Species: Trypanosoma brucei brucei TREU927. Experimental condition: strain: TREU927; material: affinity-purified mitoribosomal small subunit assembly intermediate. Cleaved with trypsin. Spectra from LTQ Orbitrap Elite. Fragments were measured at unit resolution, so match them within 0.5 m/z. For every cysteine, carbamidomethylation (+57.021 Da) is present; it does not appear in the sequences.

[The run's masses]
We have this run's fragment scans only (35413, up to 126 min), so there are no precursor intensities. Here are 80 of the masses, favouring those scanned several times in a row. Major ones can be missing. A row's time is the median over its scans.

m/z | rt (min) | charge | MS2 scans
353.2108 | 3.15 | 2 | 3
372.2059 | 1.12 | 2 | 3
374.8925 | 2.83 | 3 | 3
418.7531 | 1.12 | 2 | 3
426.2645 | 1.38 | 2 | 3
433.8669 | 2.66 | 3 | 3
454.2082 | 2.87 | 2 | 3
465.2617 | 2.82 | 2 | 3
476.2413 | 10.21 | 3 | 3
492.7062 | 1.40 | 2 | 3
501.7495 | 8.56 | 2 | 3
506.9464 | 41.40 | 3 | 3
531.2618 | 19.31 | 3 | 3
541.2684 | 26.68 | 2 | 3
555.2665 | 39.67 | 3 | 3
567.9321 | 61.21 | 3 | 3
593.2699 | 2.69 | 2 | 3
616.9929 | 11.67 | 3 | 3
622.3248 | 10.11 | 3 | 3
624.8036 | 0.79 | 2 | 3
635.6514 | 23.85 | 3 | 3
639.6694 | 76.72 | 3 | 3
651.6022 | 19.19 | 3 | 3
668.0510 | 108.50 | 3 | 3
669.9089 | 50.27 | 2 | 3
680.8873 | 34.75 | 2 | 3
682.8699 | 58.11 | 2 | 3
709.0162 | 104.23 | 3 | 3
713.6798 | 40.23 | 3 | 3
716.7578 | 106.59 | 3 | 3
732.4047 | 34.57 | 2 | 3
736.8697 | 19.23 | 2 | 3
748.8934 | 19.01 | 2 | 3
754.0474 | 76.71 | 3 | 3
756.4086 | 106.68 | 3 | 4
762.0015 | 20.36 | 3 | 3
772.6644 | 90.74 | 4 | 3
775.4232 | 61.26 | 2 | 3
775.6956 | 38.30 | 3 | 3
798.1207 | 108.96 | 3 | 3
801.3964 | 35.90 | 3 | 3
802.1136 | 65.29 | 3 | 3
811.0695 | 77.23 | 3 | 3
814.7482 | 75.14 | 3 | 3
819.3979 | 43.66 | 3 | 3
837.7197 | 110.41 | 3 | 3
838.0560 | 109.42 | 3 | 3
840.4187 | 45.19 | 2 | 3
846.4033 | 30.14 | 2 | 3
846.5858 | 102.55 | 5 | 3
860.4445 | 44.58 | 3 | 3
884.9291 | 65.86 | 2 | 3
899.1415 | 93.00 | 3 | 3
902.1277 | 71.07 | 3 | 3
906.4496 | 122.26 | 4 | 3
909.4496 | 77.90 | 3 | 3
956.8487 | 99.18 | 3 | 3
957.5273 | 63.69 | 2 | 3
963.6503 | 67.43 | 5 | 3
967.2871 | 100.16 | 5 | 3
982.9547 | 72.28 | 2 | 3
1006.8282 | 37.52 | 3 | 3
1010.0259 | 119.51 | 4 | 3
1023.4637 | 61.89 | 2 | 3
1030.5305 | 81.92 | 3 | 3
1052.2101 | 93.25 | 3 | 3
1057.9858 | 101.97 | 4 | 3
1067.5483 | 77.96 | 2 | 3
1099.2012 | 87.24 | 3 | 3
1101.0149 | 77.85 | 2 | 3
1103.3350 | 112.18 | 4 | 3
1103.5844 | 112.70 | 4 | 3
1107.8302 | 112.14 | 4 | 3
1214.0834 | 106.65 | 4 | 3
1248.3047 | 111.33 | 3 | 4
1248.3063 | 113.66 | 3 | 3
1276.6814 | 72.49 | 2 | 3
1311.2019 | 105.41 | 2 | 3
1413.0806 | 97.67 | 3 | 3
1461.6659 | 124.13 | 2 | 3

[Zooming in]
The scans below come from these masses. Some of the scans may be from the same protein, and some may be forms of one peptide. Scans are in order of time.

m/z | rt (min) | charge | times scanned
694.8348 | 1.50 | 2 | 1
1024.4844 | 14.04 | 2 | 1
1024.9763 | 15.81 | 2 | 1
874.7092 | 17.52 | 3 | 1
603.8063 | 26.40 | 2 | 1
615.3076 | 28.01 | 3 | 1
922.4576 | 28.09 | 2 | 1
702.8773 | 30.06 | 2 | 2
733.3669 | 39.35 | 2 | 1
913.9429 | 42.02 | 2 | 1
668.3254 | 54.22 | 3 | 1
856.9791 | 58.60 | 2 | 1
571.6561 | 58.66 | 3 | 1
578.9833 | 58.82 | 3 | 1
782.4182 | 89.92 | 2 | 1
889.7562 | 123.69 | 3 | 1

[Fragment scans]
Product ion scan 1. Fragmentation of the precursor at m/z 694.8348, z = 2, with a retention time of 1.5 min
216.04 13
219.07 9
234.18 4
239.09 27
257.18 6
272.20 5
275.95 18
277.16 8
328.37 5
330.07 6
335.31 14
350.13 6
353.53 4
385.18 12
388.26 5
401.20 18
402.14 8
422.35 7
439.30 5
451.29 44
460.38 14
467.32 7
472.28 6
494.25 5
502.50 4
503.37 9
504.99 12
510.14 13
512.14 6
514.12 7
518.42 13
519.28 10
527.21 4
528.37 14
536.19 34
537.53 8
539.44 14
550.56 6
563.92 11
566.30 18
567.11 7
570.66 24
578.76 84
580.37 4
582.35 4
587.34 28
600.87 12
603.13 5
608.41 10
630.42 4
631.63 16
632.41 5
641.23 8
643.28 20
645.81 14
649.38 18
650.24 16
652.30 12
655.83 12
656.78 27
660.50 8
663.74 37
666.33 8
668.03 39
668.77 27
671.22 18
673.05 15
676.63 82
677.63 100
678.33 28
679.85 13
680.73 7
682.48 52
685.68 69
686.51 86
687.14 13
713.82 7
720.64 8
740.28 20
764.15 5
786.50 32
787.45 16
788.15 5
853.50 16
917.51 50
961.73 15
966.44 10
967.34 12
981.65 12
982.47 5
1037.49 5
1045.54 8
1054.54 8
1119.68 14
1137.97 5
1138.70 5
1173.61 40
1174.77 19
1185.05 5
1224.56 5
Assignments:
* 234.18 = y2 +SK
* 335.31 = y3 +T
* 422.35 = y4 +S
* 536.19 = y5 +N
* 649.38 = y6 +L
* 786.50 = y7 +H
* 917.51 = y8 +M
* 1045.54 = y9 +Q
* 1173.61 = y10 +Q
* 587.34 = y10^2+
* 216.04 = b2 +SQ
* 472.28 = b4 +QQ
* 740.28 = b6 +MH
* 853.50 = b7 +L
* 967.34 = b8 +N
* 1054.54 = b9 +S
* 1037.49 = b9-17
* 1224.56 = b11-18
* 685.68 = precursor-18^2+
* 787.45 = y7 isotope
* 1174.77 = y10 isotope
Putative peptide: SQQQMHLNSTSK
Match confidence: secure
Could also be: nothing close

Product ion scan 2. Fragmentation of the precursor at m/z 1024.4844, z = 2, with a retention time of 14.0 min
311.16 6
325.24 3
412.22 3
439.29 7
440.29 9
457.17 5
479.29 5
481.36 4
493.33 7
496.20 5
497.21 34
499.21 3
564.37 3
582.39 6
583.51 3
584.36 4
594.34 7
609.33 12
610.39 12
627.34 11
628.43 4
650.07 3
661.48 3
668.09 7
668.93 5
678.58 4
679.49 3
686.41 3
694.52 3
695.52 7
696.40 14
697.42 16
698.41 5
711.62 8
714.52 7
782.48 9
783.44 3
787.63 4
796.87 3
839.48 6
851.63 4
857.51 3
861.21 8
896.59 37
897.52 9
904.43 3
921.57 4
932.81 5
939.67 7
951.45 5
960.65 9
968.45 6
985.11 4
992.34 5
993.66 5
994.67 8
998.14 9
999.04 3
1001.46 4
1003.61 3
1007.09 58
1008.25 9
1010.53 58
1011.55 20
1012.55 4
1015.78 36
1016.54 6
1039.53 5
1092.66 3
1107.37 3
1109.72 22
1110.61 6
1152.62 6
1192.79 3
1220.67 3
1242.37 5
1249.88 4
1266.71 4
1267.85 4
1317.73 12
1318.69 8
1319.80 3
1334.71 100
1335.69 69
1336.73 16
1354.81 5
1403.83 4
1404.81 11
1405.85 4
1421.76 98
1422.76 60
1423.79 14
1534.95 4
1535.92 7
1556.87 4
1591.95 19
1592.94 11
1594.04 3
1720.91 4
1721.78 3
Assignments:
* 493.33 = y5
* 594.34 = y6 +T
* 695.52 = y7 +T
* 782.48 = y8 +S
* 839.48 = y9 +G
* 896.59 = y10 +G
* 1010.53 = y11 +N
* 1109.72 = y12 +V
* 1334.71 = y14 +PQ
* 1421.76 = y15 +S
* 711.62 = y15^2+
* 1534.95 = y16 +I
* 1591.95 = y17 +G
* 1720.91 = y18 +E
* 861.21 = y18^2+
* 960.65 = y21^2+ +GAA
* 457.17 = b5
* 627.34 = b7 +GI
* 714.52 = b8 +S
* 939.67 = b10 +PQ
* 1152.62 = b12 +VN
* 1266.71 = b14 +GG
* 1092.66 = y12-17
* 1220.67 = y13-17
* 1317.73 = y14-17
* 1403.83 = y15-18
* 1404.81 = y15-17
* 311.16 = b4-17
* 439.29 = b5-18
* 440.29 = b5-17
* 496.20 = b6-18
* 497.21 = b6-17
* 609.33 = b7-18
* 696.40 = b8-18
* 697.42 = b8-17
* 921.57 = b10-18
* 1192.79 = b13-17
* 686.41 = a8
* 1015.78 = precursor-18^2+
* 628.43 = b7 isotope
* 698.41 = b8-17 isotope
* 897.52 = y10 isotope
* 1011.55 = y11 isotope
* 1110.61 = y12 isotope
* 1318.69 = y14-17 isotope
* 1335.69 = y14 isotope
* 1405.85 = y15-17 isotope
* 1422.76 = y15 isotope
* 1592.94 = y17 isotope
* 1721.78 = y18 isotope
Putative peptide: QGAAEGISPQVNGGSTTSGSSR
Match confidence: secure
Could also be: nothing close

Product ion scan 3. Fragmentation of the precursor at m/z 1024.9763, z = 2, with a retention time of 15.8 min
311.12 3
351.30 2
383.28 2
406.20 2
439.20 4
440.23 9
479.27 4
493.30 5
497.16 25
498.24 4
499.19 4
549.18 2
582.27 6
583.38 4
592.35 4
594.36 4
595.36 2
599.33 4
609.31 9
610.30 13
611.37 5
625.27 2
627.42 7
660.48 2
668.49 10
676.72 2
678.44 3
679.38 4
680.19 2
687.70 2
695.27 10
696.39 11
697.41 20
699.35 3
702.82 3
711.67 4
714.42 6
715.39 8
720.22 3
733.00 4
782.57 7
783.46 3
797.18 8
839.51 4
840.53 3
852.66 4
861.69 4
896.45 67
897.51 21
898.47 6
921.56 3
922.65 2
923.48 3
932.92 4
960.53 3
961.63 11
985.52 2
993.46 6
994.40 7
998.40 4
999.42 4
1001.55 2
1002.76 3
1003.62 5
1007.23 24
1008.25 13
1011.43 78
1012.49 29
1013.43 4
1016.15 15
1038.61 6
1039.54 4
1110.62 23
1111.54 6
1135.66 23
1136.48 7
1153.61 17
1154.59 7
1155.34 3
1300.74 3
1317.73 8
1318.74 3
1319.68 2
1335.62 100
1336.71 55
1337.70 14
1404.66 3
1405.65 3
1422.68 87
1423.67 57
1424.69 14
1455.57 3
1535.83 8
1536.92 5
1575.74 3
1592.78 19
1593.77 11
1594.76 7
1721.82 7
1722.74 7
Compared with scan 2, this peptide measures about 0.98 Da heavier. Shared peaks include that scan's b7, b8, y5, y6, y7, y9 and y10.
Assignments:
* 406.20 = y4
* 493.30 = y5 +S
* 594.36 = y6 +T
* 695.27 = y7 +T
* 839.51 = y9 +GS
* 896.45 = y10 +G
* 1011.43 = y11 +N(+0.98)
* 1110.62 = y12 +V
* 1335.62 = y14 +PQ
* 668.49 = y14^2+
* 1422.68 = y15 +S
* 1535.83 = y16 +I
* 1592.78 = y17 +G
* 797.18 = y17^2+
* 1721.82 = y18 +E
* 627.42 = b7
* 714.42 = b8 +S
* 1038.61 = b11 +PQV
* 1153.61 = b12 +N(+0.98)
* 993.46 = y11-18
* 994.40 = y11-17
* 1317.73 = y14-18
* 1404.66 = y15-18
* 1405.65 = y15-17
* 1575.74 = y17-17
* 311.12 = b4-17
* 439.20 = b5-18
* 440.23 = b5-17
* 497.16 = b6-17
* 609.31 = b7-18
* 610.30 = b7-17
* 696.39 = b8-18
* 697.41 = b8-17
* 921.56 = b10-18
* 1135.66 = b12-18
* 599.33 = a7
* 1016.15 = precursor-18^2+
* 498.24 = b6-17 isotope
* 611.37 = b7-17 isotope
* 897.51 = y10 isotope
* 922.65 = b10-18 isotope
* 1012.49 = y11 isotope
* 1039.54 = b11 isotope
* 1111.54 = y12 isotope
* 1154.59 = b12 isotope
* 1318.74 = y14-18 isotope
* 1336.71 = y14 isotope
* 1423.67 = y15 isotope
* 1536.92 = y16 isotope
* 1593.77 = y17 isotope
* 1722.74 = y18 isotope
Putative peptide: QGAAEGISPQVN(+0.98)GGSTTSGSSR
Match confidence: secure
Could also be: nothing close

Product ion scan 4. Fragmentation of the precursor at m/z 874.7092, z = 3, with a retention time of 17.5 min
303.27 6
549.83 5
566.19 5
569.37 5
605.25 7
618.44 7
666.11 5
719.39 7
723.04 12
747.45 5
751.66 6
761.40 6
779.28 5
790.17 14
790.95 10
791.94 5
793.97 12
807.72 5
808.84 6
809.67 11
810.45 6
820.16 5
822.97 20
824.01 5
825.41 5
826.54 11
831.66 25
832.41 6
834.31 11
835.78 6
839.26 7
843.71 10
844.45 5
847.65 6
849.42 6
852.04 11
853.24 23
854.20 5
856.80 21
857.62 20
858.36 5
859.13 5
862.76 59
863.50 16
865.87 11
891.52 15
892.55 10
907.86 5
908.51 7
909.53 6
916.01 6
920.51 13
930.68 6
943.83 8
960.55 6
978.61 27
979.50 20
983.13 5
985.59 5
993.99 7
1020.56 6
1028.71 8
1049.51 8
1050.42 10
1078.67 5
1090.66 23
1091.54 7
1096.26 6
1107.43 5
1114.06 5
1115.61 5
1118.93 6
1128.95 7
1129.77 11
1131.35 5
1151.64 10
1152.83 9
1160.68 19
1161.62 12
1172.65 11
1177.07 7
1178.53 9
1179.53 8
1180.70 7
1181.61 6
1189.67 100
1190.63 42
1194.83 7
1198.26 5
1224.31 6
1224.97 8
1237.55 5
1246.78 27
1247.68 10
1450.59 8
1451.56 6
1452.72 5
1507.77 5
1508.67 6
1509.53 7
Assignments:
* 303.27 = y2 +QR
* 719.39 = y6
* 891.52 = y8 +TA
* 978.61 = y9 +S
* 1115.61 = y10 +H
* 1172.65 = y11 +G
* 666.11 = y13^2+ +SA
* 723.04 = y15^2+ +GG
* 852.04 = y17^2+ +EE
* 920.51 = b8
* 1049.51 = b9 +E
* 1178.53 = b10 +E
* 1450.59 = b14
* 1507.77 = b15 +G
* 822.97 = b16^2+ +H
* 1096.26 = b22^2+
* 1160.68 = b23^2+ +E
* 960.55 = y9-18
* 1151.64 = b23-18^2+
* 892.55 = y8 isotope
* 979.50 = y9 isotope
* 1451.56 = b14 isotope
* 1508.67 = b15 isotope
Putative peptide: (-17.03)-QAGMYRDDEEGGSAGHSTATSVEQR
Match confidence: secure
Could also be: nothing close

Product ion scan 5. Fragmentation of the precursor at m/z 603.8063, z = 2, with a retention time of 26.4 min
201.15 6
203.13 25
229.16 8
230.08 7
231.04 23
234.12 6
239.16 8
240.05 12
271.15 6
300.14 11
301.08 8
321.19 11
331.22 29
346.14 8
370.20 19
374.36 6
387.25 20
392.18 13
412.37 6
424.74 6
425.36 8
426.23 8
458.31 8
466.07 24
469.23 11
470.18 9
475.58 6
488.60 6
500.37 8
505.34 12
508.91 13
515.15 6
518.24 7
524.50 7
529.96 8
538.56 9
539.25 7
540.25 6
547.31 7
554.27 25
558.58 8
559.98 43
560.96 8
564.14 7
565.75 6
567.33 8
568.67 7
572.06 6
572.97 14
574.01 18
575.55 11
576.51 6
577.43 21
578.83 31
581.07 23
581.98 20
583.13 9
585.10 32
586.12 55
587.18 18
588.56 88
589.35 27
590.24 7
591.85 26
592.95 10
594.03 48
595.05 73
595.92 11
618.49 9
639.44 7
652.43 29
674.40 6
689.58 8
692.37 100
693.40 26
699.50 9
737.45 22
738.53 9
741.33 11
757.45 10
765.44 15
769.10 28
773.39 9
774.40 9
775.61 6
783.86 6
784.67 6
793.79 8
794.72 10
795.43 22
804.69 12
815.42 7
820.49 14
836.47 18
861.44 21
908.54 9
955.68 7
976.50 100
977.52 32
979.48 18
Assignments:
* 234.12 = y2 +SK
* 321.19 = y3 +S
* 392.18 = y4 +A
* 505.34 = y5 +L
* 618.49 = y6 +L
* 689.58 = y7 +A
* 861.44 = y9 +GD
* 976.50 = y10 +D
* 554.27 = y11^2+ +M
* 231.04 = b2 +VM
* 346.14 = b3 +D
* 518.24 = b5 +GD
* 815.42 = b8 +ALL
* 203.13 = a2
* 595.05 = precursor-18^2+
* 977.52 = y10 isotope
Putative peptide: VMDGDALLASSK
Match confidence: secure
Could also be: nothing close

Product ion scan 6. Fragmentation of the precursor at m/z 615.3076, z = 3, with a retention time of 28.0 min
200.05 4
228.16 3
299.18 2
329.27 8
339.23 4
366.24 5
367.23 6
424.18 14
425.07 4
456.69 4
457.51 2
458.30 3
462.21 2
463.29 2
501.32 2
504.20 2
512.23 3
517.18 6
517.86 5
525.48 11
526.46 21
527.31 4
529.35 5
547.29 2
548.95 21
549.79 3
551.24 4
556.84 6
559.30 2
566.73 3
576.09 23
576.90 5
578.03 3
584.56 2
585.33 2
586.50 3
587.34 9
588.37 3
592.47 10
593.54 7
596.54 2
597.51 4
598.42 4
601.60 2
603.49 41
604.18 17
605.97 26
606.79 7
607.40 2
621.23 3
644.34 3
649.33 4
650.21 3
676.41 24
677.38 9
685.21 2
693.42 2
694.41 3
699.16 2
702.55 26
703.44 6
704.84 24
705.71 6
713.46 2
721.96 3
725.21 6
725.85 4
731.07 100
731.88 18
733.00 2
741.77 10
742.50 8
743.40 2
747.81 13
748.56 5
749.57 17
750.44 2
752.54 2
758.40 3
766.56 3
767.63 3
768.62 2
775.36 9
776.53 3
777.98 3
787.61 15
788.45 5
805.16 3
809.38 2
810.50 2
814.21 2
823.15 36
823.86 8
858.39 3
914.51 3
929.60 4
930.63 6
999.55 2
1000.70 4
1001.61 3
Assignments:
* 329.27 = y3 +GPR
* 529.35 = y5 +AE
* 676.41 = y6 +F
* 775.36 = y7 +V
* 999.55 = y9 +SH
* 548.95 = y10^2+ +P
* 592.47 = y11^2+ +S
* 702.55 = y13^2+ +YG
* 731.07 = y14^2+ +G
* 787.61 = y15^2+ +L
* 525.48 = y15^3+
* 823.15 = y16^2+ +A
* 200.05 = b2 +QA
* 604.18 = b6
* 424.18 = b5-17
* 587.34 = b6-17
* 526.46 = b11-18^2+
* 749.57 = b15-18^2+
* 425.07 = b5-17 isotope
* 588.37 = b6-17 isotope
* 677.38 = y6 isotope
* 776.53 = y7 isotope
Putative peptide: QAALGYGSPSHVFAEGPR
Match confidence: secure
Could also be: nothing close

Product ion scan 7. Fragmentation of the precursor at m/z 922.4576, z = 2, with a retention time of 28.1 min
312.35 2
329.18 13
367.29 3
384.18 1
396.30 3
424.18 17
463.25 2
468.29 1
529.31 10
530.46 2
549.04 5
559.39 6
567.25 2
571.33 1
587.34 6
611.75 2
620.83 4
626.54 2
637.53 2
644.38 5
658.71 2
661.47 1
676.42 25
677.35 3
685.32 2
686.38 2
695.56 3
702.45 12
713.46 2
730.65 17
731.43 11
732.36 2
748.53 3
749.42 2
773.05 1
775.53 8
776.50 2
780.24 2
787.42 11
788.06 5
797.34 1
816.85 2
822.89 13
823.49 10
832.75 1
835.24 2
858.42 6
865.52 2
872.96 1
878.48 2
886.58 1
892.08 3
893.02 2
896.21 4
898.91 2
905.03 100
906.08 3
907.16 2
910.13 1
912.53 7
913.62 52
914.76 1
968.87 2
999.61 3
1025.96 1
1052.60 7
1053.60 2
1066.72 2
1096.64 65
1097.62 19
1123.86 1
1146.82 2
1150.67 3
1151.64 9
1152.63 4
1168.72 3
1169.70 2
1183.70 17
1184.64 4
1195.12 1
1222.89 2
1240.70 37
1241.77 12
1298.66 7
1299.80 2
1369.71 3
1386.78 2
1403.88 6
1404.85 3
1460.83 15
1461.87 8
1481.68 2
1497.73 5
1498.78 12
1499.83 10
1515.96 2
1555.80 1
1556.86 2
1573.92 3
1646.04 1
The same neutral mass as scan 6, at another charge and at about the same time. Shared peaks include that scan's y3, y5, y6, y7, y9, y10^2+, y13^2+ and y16^2+.
Assignments:
* 329.18 = y3 +GPR
* 529.31 = y5 +AE
* 676.42 = y6 +F
* 775.53 = y7 +V
* 912.53 = y8 +H
* 999.61 = y9 +S
* 1096.64 = y10 +P
* 549.04 = y10^2+
* 1183.70 = y11 +S
* 1240.70 = y12 +G
* 620.83 = y12^2+
* 1403.88 = y13 +Y
* 702.45 = y13^2+
* 1460.83 = y14 +G
* 1573.92 = y15 +L
* 822.89 = y16^2+ +A
* 858.42 = y17^2+ +A
* 748.53 = b8
* 1168.72 = b12
* 367.29 = b4-17
* 424.18 = b5-17
* 587.34 = b6-17
* 644.38 = b7-17
* 1052.60 = b11-17
* 1150.67 = b12-18
* 1151.64 = b12-17
* 1298.66 = b13-17
* 1369.71 = b14-17
* 1497.73 = b15-18
* 1498.78 = b15-17
* 913.62 = precursor-18^2+
* 530.46 = y5 isotope
* 677.35 = y6 isotope
* 776.50 = y7 isotope
* 1053.60 = b11-17 isotope
* 1097.62 = y10 isotope
* 1152.63 = b12-17 isotope
* 1169.70 = b12 isotope
* 1184.64 = y11 isotope
* 1241.77 = y12 isotope
* 1299.80 = b13-17 isotope
* 1404.85 = y13 isotope
* 1461.87 = y14 isotope
* 1499.83 = b15-17 isotope
Putative peptide: QAALGYGSPSHVFAEGPR
Match confidence: secure
Could also be: nothing close

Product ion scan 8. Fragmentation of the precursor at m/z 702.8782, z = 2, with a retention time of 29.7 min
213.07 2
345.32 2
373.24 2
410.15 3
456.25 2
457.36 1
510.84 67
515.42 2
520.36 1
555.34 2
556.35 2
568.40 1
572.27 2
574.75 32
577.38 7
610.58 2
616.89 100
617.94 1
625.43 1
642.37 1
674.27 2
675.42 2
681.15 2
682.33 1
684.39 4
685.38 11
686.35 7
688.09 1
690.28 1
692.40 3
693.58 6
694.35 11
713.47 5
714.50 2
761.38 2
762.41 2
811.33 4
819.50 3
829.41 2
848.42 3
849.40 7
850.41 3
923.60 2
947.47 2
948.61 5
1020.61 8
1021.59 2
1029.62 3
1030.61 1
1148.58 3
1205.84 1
Assignments:
* 713.47 = y6
* 923.60 = y8 +PL
* 1020.61 = y9 +P
* 510.84 = y9^2+
* 616.89 = y11^2+ +PD
* 692.40 = b7
* 761.38 = a8
* 714.50 = y6 isotope
* 1021.59 = y9 isotope
Putative peptide: TAPDPPLPQDVVR
Match confidence: probable
Could also be: nothing close

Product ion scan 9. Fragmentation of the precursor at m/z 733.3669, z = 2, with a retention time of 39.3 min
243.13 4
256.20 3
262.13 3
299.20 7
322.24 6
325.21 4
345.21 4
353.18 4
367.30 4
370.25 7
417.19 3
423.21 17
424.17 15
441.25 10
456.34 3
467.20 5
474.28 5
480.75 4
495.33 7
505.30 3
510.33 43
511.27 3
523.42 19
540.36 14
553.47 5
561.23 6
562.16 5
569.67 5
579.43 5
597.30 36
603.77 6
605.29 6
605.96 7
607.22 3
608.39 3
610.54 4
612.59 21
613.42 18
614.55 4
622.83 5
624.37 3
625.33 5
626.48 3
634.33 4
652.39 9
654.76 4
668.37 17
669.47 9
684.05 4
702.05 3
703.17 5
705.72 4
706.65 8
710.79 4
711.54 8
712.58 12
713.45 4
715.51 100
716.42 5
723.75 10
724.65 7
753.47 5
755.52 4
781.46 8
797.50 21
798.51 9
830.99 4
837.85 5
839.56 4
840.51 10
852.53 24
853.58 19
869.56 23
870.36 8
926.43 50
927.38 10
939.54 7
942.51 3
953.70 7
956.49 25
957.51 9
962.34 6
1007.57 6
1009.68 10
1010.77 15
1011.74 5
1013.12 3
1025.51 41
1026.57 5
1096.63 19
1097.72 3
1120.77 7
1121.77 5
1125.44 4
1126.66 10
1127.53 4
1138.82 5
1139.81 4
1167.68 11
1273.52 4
Assignments:
* 322.24 = y2 +FR
* 510.33 = y4 +ST
* 597.30 = y5 +S
* 668.37 = y6 +A
* 797.50 = y7 +E
* 926.43 = y8 +E
* 1025.51 = y9 +V
* 1096.63 = y10 +A
* 1167.68 = y11 +A
* 299.20 = b3 +ANL
* 370.25 = b4 +A
* 441.25 = b5 +A
* 540.36 = b6 +V
* 869.56 = b9 +EEA
* 956.49 = b10 +S
* 1007.57 = y9-18
* 353.18 = b4-17
* 523.42 = b6-17
* 652.39 = b7-17
* 781.46 = b8-17
* 852.53 = b9-17
* 939.54 = b10-17
* 1126.66 = b12-18
* 423.21 = y3 or b5-18
* 511.27 = y4 isotope
* 870.36 = b9 isotope
* 927.38 = y8 isotope
* 957.51 = b10 isotope
* 1097.72 = y10 isotope
Putative peptide: ANLAAVEEASSTFR
Match confidence: secure
Could also be: nothing close

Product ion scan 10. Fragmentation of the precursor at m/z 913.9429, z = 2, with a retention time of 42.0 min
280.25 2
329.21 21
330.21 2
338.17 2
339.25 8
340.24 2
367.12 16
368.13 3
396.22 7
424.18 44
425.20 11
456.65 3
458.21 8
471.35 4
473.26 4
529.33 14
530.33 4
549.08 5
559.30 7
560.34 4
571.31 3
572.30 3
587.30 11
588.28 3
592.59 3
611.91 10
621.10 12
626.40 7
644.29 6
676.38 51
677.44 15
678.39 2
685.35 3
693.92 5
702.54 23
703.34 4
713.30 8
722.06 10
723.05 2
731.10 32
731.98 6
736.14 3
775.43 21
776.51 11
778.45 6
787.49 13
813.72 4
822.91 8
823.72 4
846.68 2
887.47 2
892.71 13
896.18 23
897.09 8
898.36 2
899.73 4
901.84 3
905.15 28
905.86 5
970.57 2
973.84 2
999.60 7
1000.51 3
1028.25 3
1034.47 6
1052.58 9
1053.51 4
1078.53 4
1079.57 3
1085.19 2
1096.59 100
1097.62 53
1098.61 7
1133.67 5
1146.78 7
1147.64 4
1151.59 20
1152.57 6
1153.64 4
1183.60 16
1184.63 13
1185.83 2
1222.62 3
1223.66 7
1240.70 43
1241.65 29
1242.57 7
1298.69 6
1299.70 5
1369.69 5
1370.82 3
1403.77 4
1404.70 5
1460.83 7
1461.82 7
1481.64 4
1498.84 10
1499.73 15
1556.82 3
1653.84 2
Relative to scan 7, this peptide measures about 17.03 Da lighter. The peaks in common include that scan's y10, y11, y12, y12^2+, y13, y13^2+, y14 and y16^2+. Moved by the same mass: scan 7's b12 to 1151.59.
Assignments:
* 329.21 = y3 +GPR
* 458.21 = y4 +E
* 529.33 = y5 +A
* 676.38 = y6 +F
* 775.43 = y7 +V
* 999.60 = y9 +SH
* 1096.59 = y10 +P
* 1183.60 = y11 +S
* 1240.70 = y12 +G
* 621.10 = y12^2+
* 1403.77 = y13 +Y
* 702.54 = y13^2+
* 1460.83 = y14 +G
* 731.10 = y14^2+
* 787.49 = y15^2+ +L
* 822.91 = y16^2+ +A
* 367.12 = b4
* 424.18 = b5 +G
* 587.30 = b6 +Y
* 644.29 = b7 +G
* 1052.58 = b11
* 1151.59 = b12 +V
* 1298.69 = b13 +F
* 1369.69 = b14 +A
* 1498.84 = b15 +E
* 1078.53 = y10-18
* 1222.62 = y12-18
* 1223.66 = y12-17
* 611.91 = y12-18^2+
* 722.06 = y14-18^2+
* 1556.82 = y15-17
* 626.40 = b7-18
* 713.30 = b8-18
* 898.36 = b10-17
* 1034.47 = b11-18
* 1481.64 = b15-17
* 339.25 = a4
* 396.22 = a5
* 559.30 = a6
* 887.47 = a10
* 905.15 = precursor-18^2+
* 368.13 = b4 isotope
* 425.20 = b5 isotope
* 530.33 = y5 isotope
* 588.28 = b6 isotope
* 677.44 = y6 isotope
* 776.51 = y7 isotope
* 1000.51 = y9 isotope
* 1053.51 = b11 isotope
* 1097.62 = y10 isotope
* 1152.57 = b12 isotope
* 1184.63 = y11 isotope
* 1241.65 = y12 isotope
* 1299.70 = b13 isotope
* 1370.82 = b14 isotope
* 1461.82 = y14 isotope
Putative peptide: (-17.03)-QAALGYGSPSHVFAEGPR
Match confidence: secure
Could also be: nothing close

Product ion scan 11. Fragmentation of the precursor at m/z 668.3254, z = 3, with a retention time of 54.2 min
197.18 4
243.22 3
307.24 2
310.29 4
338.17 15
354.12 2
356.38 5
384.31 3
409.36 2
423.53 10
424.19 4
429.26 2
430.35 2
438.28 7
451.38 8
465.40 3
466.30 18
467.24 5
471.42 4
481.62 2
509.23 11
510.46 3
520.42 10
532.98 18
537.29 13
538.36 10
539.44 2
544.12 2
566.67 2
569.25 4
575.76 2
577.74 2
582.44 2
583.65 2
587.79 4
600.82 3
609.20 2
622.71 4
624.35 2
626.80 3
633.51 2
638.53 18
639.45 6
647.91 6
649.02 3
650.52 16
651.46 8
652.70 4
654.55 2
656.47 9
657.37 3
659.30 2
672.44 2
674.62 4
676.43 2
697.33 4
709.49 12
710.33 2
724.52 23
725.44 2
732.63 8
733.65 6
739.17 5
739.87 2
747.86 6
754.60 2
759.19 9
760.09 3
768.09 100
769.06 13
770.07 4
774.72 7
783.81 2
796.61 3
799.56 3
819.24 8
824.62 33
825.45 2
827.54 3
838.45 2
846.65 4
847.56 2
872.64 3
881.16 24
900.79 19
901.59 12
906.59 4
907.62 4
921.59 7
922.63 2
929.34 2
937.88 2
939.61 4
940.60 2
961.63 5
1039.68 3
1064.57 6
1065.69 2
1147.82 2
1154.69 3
Assignments:
* 307.24 = y2 +CK
* 438.28 = y3 +M
* 509.23 = y4 +A
* 638.53 = y5 +E
* 709.49 = y6 +A
* 838.45 = y7 +E
* 1064.57 = y9 +PE
* 532.98 = y9^2+
* 724.52 = y12^2+ +FHV
* 768.09 = y13^2+ +S
* 824.62 = y14^2+ +L
* 881.16 = y15^2+ +L
* 243.22 = b2 +EL
* 356.38 = b3 +L
* 939.61 = b8
* 759.19 = y13-18^2+
* 338.17 = b3-18
* 639.45 = y5 isotope
* 710.33 = y6 isotope
* 940.60 = b8 isotope
* 1065.69 = y9 isotope
Putative peptide: ELLLSFHVPEEAEAMCK
Match confidence: secure
Could also be: nothing close

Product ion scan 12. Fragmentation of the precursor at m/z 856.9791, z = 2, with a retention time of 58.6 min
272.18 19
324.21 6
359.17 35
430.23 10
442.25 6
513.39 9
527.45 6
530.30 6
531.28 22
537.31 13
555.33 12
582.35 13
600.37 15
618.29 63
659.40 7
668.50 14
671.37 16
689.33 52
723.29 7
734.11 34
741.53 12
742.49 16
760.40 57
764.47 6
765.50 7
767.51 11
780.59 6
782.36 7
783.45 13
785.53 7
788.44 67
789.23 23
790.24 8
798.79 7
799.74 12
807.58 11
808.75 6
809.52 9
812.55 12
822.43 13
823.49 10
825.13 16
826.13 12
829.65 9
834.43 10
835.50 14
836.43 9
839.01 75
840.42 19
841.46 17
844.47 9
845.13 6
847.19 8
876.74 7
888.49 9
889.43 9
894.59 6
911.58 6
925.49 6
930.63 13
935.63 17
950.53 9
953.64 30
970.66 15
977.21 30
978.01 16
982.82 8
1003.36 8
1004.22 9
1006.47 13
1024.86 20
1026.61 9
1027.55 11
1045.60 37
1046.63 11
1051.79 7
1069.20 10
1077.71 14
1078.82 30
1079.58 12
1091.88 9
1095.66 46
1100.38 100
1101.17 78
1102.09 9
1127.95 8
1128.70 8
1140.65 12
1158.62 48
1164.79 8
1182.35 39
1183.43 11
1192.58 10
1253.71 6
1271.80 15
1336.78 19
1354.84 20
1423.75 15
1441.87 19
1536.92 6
Assignments:
* 272.18 = y2 +PR
* 359.17 = y3 +S
* 430.23 = y4 +A
* 531.28 = y5 +T
* 618.29 = y6 +S
* 689.33 = y7 +A
* 760.40 = y8 +A
* 930.63 = y10 +AV
* 1045.60 = y11 +D
* 1158.62 = y12 +I
* 1271.80 = y13 +I
* 442.25 = b5
* 555.33 = b6 +I
* 668.50 = b7 +I
* 783.45 = b8 +D
* 953.64 = b10 +AV
* 1095.66 = b12 +AA
* 1354.84 = b15 +STA
* 1441.87 = b16 +S
* 671.37 = y7-18
* 1027.55 = y11-18
* 1140.65 = y12-18
* 1253.71 = y13-18
* 537.31 = b6-18
* 765.50 = b8-18
* 935.63 = b10-18
* 1077.71 = b12-18
* 1336.78 = b15-18
* 1423.75 = b16-18
* 527.45 = a6
* 925.49 = a10
* 1046.63 = y11 isotope
Putative peptide: IVGTAIIDAVAASTASPR
Match confidence: secure
Could also be: nothing close

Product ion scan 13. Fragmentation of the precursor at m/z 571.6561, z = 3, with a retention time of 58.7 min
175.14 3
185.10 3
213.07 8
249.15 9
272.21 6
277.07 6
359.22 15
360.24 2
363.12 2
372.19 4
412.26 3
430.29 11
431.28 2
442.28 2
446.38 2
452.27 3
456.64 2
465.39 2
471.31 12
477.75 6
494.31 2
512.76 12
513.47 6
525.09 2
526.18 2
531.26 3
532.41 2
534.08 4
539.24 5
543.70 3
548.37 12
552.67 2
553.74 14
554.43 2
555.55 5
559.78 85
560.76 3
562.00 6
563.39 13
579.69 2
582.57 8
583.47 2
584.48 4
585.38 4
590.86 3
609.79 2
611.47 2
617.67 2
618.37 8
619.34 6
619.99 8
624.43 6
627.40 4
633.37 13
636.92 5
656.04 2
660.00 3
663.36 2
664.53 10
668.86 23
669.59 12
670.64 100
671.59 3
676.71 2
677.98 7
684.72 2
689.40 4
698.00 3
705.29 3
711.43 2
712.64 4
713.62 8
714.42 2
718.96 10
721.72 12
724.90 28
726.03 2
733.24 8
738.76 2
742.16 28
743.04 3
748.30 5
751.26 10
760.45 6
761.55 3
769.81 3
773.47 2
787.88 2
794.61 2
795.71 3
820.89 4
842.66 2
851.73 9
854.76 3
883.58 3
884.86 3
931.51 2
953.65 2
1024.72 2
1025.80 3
The same neutral mass as scan 12, at another charge and at about the same time. Shared peaks include that scan's b10, y2, y3, y4, y5, y6, y7 and y8.
Assignments:
* 175.14 = y1 +R
* 272.21 = y2 +P
* 359.22 = y3 +S
* 430.29 = y4 +A
* 531.26 = y5 +T
* 618.37 = y6 +S
* 689.40 = y7 +A
* 760.45 = y8 +A
* 751.26 = y16^2+
* 442.28 = b5
* 953.65 = b10
* 1024.72 = b11 +A
* 512.76 = b11^2+
* 548.37 = b12^2+ +A
* 721.72 = b16^2+
* 412.26 = y4-18
* 713.62 = y15-18^2+
* 742.16 = y16-18^2+
* 633.37 = b14-18^2+
* 668.86 = b15-18^2+
* 360.24 = y3 isotope
* 431.28 = y4 isotope
* 761.55 = y8 isotope
Putative peptide: IVGTAIIDAVAASTASPR
Match confidence: secure
Could also be: nothing close

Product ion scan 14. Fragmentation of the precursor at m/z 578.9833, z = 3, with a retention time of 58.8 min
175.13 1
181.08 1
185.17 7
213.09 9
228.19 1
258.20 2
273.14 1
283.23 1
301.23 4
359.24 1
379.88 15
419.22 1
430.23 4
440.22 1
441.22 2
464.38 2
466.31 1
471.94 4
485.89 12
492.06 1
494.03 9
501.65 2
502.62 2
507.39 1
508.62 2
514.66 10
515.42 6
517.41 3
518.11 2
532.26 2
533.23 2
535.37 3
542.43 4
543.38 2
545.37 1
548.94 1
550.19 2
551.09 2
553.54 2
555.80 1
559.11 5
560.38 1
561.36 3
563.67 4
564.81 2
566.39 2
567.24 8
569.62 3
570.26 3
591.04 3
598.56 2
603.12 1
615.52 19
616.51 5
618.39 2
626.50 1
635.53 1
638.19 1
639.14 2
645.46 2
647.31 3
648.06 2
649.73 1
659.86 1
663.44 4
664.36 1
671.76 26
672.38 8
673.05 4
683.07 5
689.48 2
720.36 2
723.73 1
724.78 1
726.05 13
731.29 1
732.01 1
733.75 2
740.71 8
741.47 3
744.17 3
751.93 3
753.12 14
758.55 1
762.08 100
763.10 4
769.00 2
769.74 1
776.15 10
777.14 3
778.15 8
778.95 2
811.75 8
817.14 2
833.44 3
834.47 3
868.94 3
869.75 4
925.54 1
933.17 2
Assignments:
* 618.39 = y6
* 591.04 = y12^2+
* 647.31 = y13^2+ +I
* 683.07 = y14^2+ +A
* 762.08 = y16^2+ +GT
* 213.09 = b2 +IV
* 753.12 = y16-18^2+
* 514.66 = b11-18^2+
* 185.17 = a2
Putative peptide: IVGTAIIDAVAASTASPR plus a sodium ion in place of a proton (+21.982 Da), site not determined
Match confidence: probable
Could also be: nothing close

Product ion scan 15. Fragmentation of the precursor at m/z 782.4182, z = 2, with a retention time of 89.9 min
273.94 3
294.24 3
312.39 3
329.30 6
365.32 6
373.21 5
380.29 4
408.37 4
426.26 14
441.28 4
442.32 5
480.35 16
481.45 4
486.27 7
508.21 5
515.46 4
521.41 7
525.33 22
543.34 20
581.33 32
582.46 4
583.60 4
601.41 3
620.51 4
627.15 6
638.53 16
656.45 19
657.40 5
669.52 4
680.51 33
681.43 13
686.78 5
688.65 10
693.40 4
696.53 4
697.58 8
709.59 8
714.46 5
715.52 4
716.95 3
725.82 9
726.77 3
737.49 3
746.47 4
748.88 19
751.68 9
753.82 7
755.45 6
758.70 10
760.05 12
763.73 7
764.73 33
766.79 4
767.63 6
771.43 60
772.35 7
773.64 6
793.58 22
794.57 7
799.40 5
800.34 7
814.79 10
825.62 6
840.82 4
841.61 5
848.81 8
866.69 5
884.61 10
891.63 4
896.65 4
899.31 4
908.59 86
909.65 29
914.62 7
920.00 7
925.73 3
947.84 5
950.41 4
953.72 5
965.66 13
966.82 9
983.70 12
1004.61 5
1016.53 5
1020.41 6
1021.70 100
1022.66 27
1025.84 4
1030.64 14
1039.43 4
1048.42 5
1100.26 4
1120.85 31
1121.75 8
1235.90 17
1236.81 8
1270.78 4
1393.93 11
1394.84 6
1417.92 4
Assignments:
* 294.24 = y2 +FK
* 365.32 = y3 +A
* 480.35 = y4 +D
* 581.33 = y5 +T
* 680.51 = y6 +V
* 793.58 = y7 +L
* 908.59 = y8 +D
* 1021.70 = y9 +I
* 1120.85 = y10 +V
* 1235.90 = y11 +D
* 1393.93 = y13 +GT
* 329.30 = b4
* 543.34 = b6 +DV
* 656.45 = b7 +I
* 771.43 = b8 +D
* 884.61 = b9 +L
* 983.70 = b10 +V
* 1270.78 = b13 +TDA
* 1417.92 = b14 +F
* 891.63 = y8-17
* 1004.61 = y9-17
* 688.65 = y13-18^2+
* 426.26 = b5-18
* 525.33 = b6-18
* 638.53 = b7-18
* 965.66 = b10-18
* 515.46 = a6
* 481.45 = y4 isotope
* 582.46 = y5 isotope
* 657.40 = b7 isotope
* 681.43 = y6 isotope
* 772.35 = b8 isotope
* 794.57 = y7 isotope
* 909.65 = y8 isotope
* 966.82 = b10-18 isotope
* 1022.66 = y9 isotope
* 1121.75 = y10 isotope
* 1236.81 = y11 isotope
* 1394.84 = y13 isotope
Putative peptide: GIGTDVIDLVTDAFK
Match confidence: secure
Could also be: nothing close

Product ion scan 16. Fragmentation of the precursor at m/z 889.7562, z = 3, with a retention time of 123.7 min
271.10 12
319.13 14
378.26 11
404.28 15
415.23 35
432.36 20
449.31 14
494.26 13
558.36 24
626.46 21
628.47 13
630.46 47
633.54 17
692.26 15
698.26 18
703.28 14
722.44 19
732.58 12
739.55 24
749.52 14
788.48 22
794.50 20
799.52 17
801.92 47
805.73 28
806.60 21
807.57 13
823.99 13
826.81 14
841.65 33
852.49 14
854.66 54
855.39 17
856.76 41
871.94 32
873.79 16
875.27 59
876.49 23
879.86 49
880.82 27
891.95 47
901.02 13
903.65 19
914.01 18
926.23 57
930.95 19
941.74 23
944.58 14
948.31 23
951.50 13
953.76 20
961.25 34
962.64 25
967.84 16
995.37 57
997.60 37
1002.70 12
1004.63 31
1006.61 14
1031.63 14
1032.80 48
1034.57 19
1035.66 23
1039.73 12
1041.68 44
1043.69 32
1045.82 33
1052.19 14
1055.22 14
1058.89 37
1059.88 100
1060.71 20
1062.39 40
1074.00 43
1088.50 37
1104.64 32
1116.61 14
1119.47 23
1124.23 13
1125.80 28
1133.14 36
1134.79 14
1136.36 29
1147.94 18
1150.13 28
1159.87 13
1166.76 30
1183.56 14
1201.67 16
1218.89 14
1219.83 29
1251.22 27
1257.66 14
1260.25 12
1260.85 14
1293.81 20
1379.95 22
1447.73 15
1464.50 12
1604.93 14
Assignments: no ion series assigned
Putative peptide: no confident match

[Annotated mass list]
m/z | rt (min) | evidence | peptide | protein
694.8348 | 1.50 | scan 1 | SQQQMHLNSTSK | Tb07.22O10.800
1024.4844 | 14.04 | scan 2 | QGAAEGISPQVNGGSTTSGSSR | Tb05.28F8.800
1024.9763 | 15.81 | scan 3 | QGAAEGISPQVN(+0.98)GGSTTSGSSR | Tb05.28F8.800
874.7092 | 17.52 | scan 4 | (-17.03)-QAGMYRDDEEGGSAGHSTATSVEQR | Tb07.22O10.800
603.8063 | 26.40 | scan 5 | VMDGDALLASSK | Tb07.22O10.800
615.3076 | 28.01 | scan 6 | QAALGYGSPSHVFAEGPR | Tb05.28F8.800
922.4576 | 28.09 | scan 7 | QAALGYGSPSHVFAEGPR | Tb05.28F8.800
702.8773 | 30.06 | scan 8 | TAPDPPLPQDVVR | Tb05.28F8.800
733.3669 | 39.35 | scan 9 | ANLAAVEEASSTFR | Tb05.28F8.800
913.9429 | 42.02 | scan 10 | (-17.03)-QAALGYGSPSHVFAEGPR | Tb05.28F8.800
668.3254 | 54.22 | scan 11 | ELLLSFHVPEEAEAMCK | Tb05.28F8.800
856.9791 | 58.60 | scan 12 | IVGTAIIDAVAASTASPR | Tb05.28F8.800
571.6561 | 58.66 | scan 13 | IVGTAIIDAVAASTASPR | Tb05.28F8.800
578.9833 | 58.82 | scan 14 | IVGTAIIDAVAASTASPR with a sodium ion in place of a proton (+21.982 Da); the site is not settled | Tb05.28F8.800
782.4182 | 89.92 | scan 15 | GIGTDVIDLVTDAFK | Tb07.22O10.800
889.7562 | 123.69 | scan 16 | unknown | -

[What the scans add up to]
- Scans 1, 4, 5 and 15: 4 peptides of EngB-type G domain-containing protein (Tb07.22O10.800, Q57XL1). These scans cover residues 19-30, 95-109, 173-197 and 860-871 of its 900 residues.
- Scans 2, 3, 6, 7, 8, 9, 10, 11, 12, 13 and 14: 6 peptides of Uncharacterized protein (Tb05.28F8.800, Q57W22). These scans cover residues 501-517, 527-544, 555-590, 615-632 and 641-653 of its 726 residues.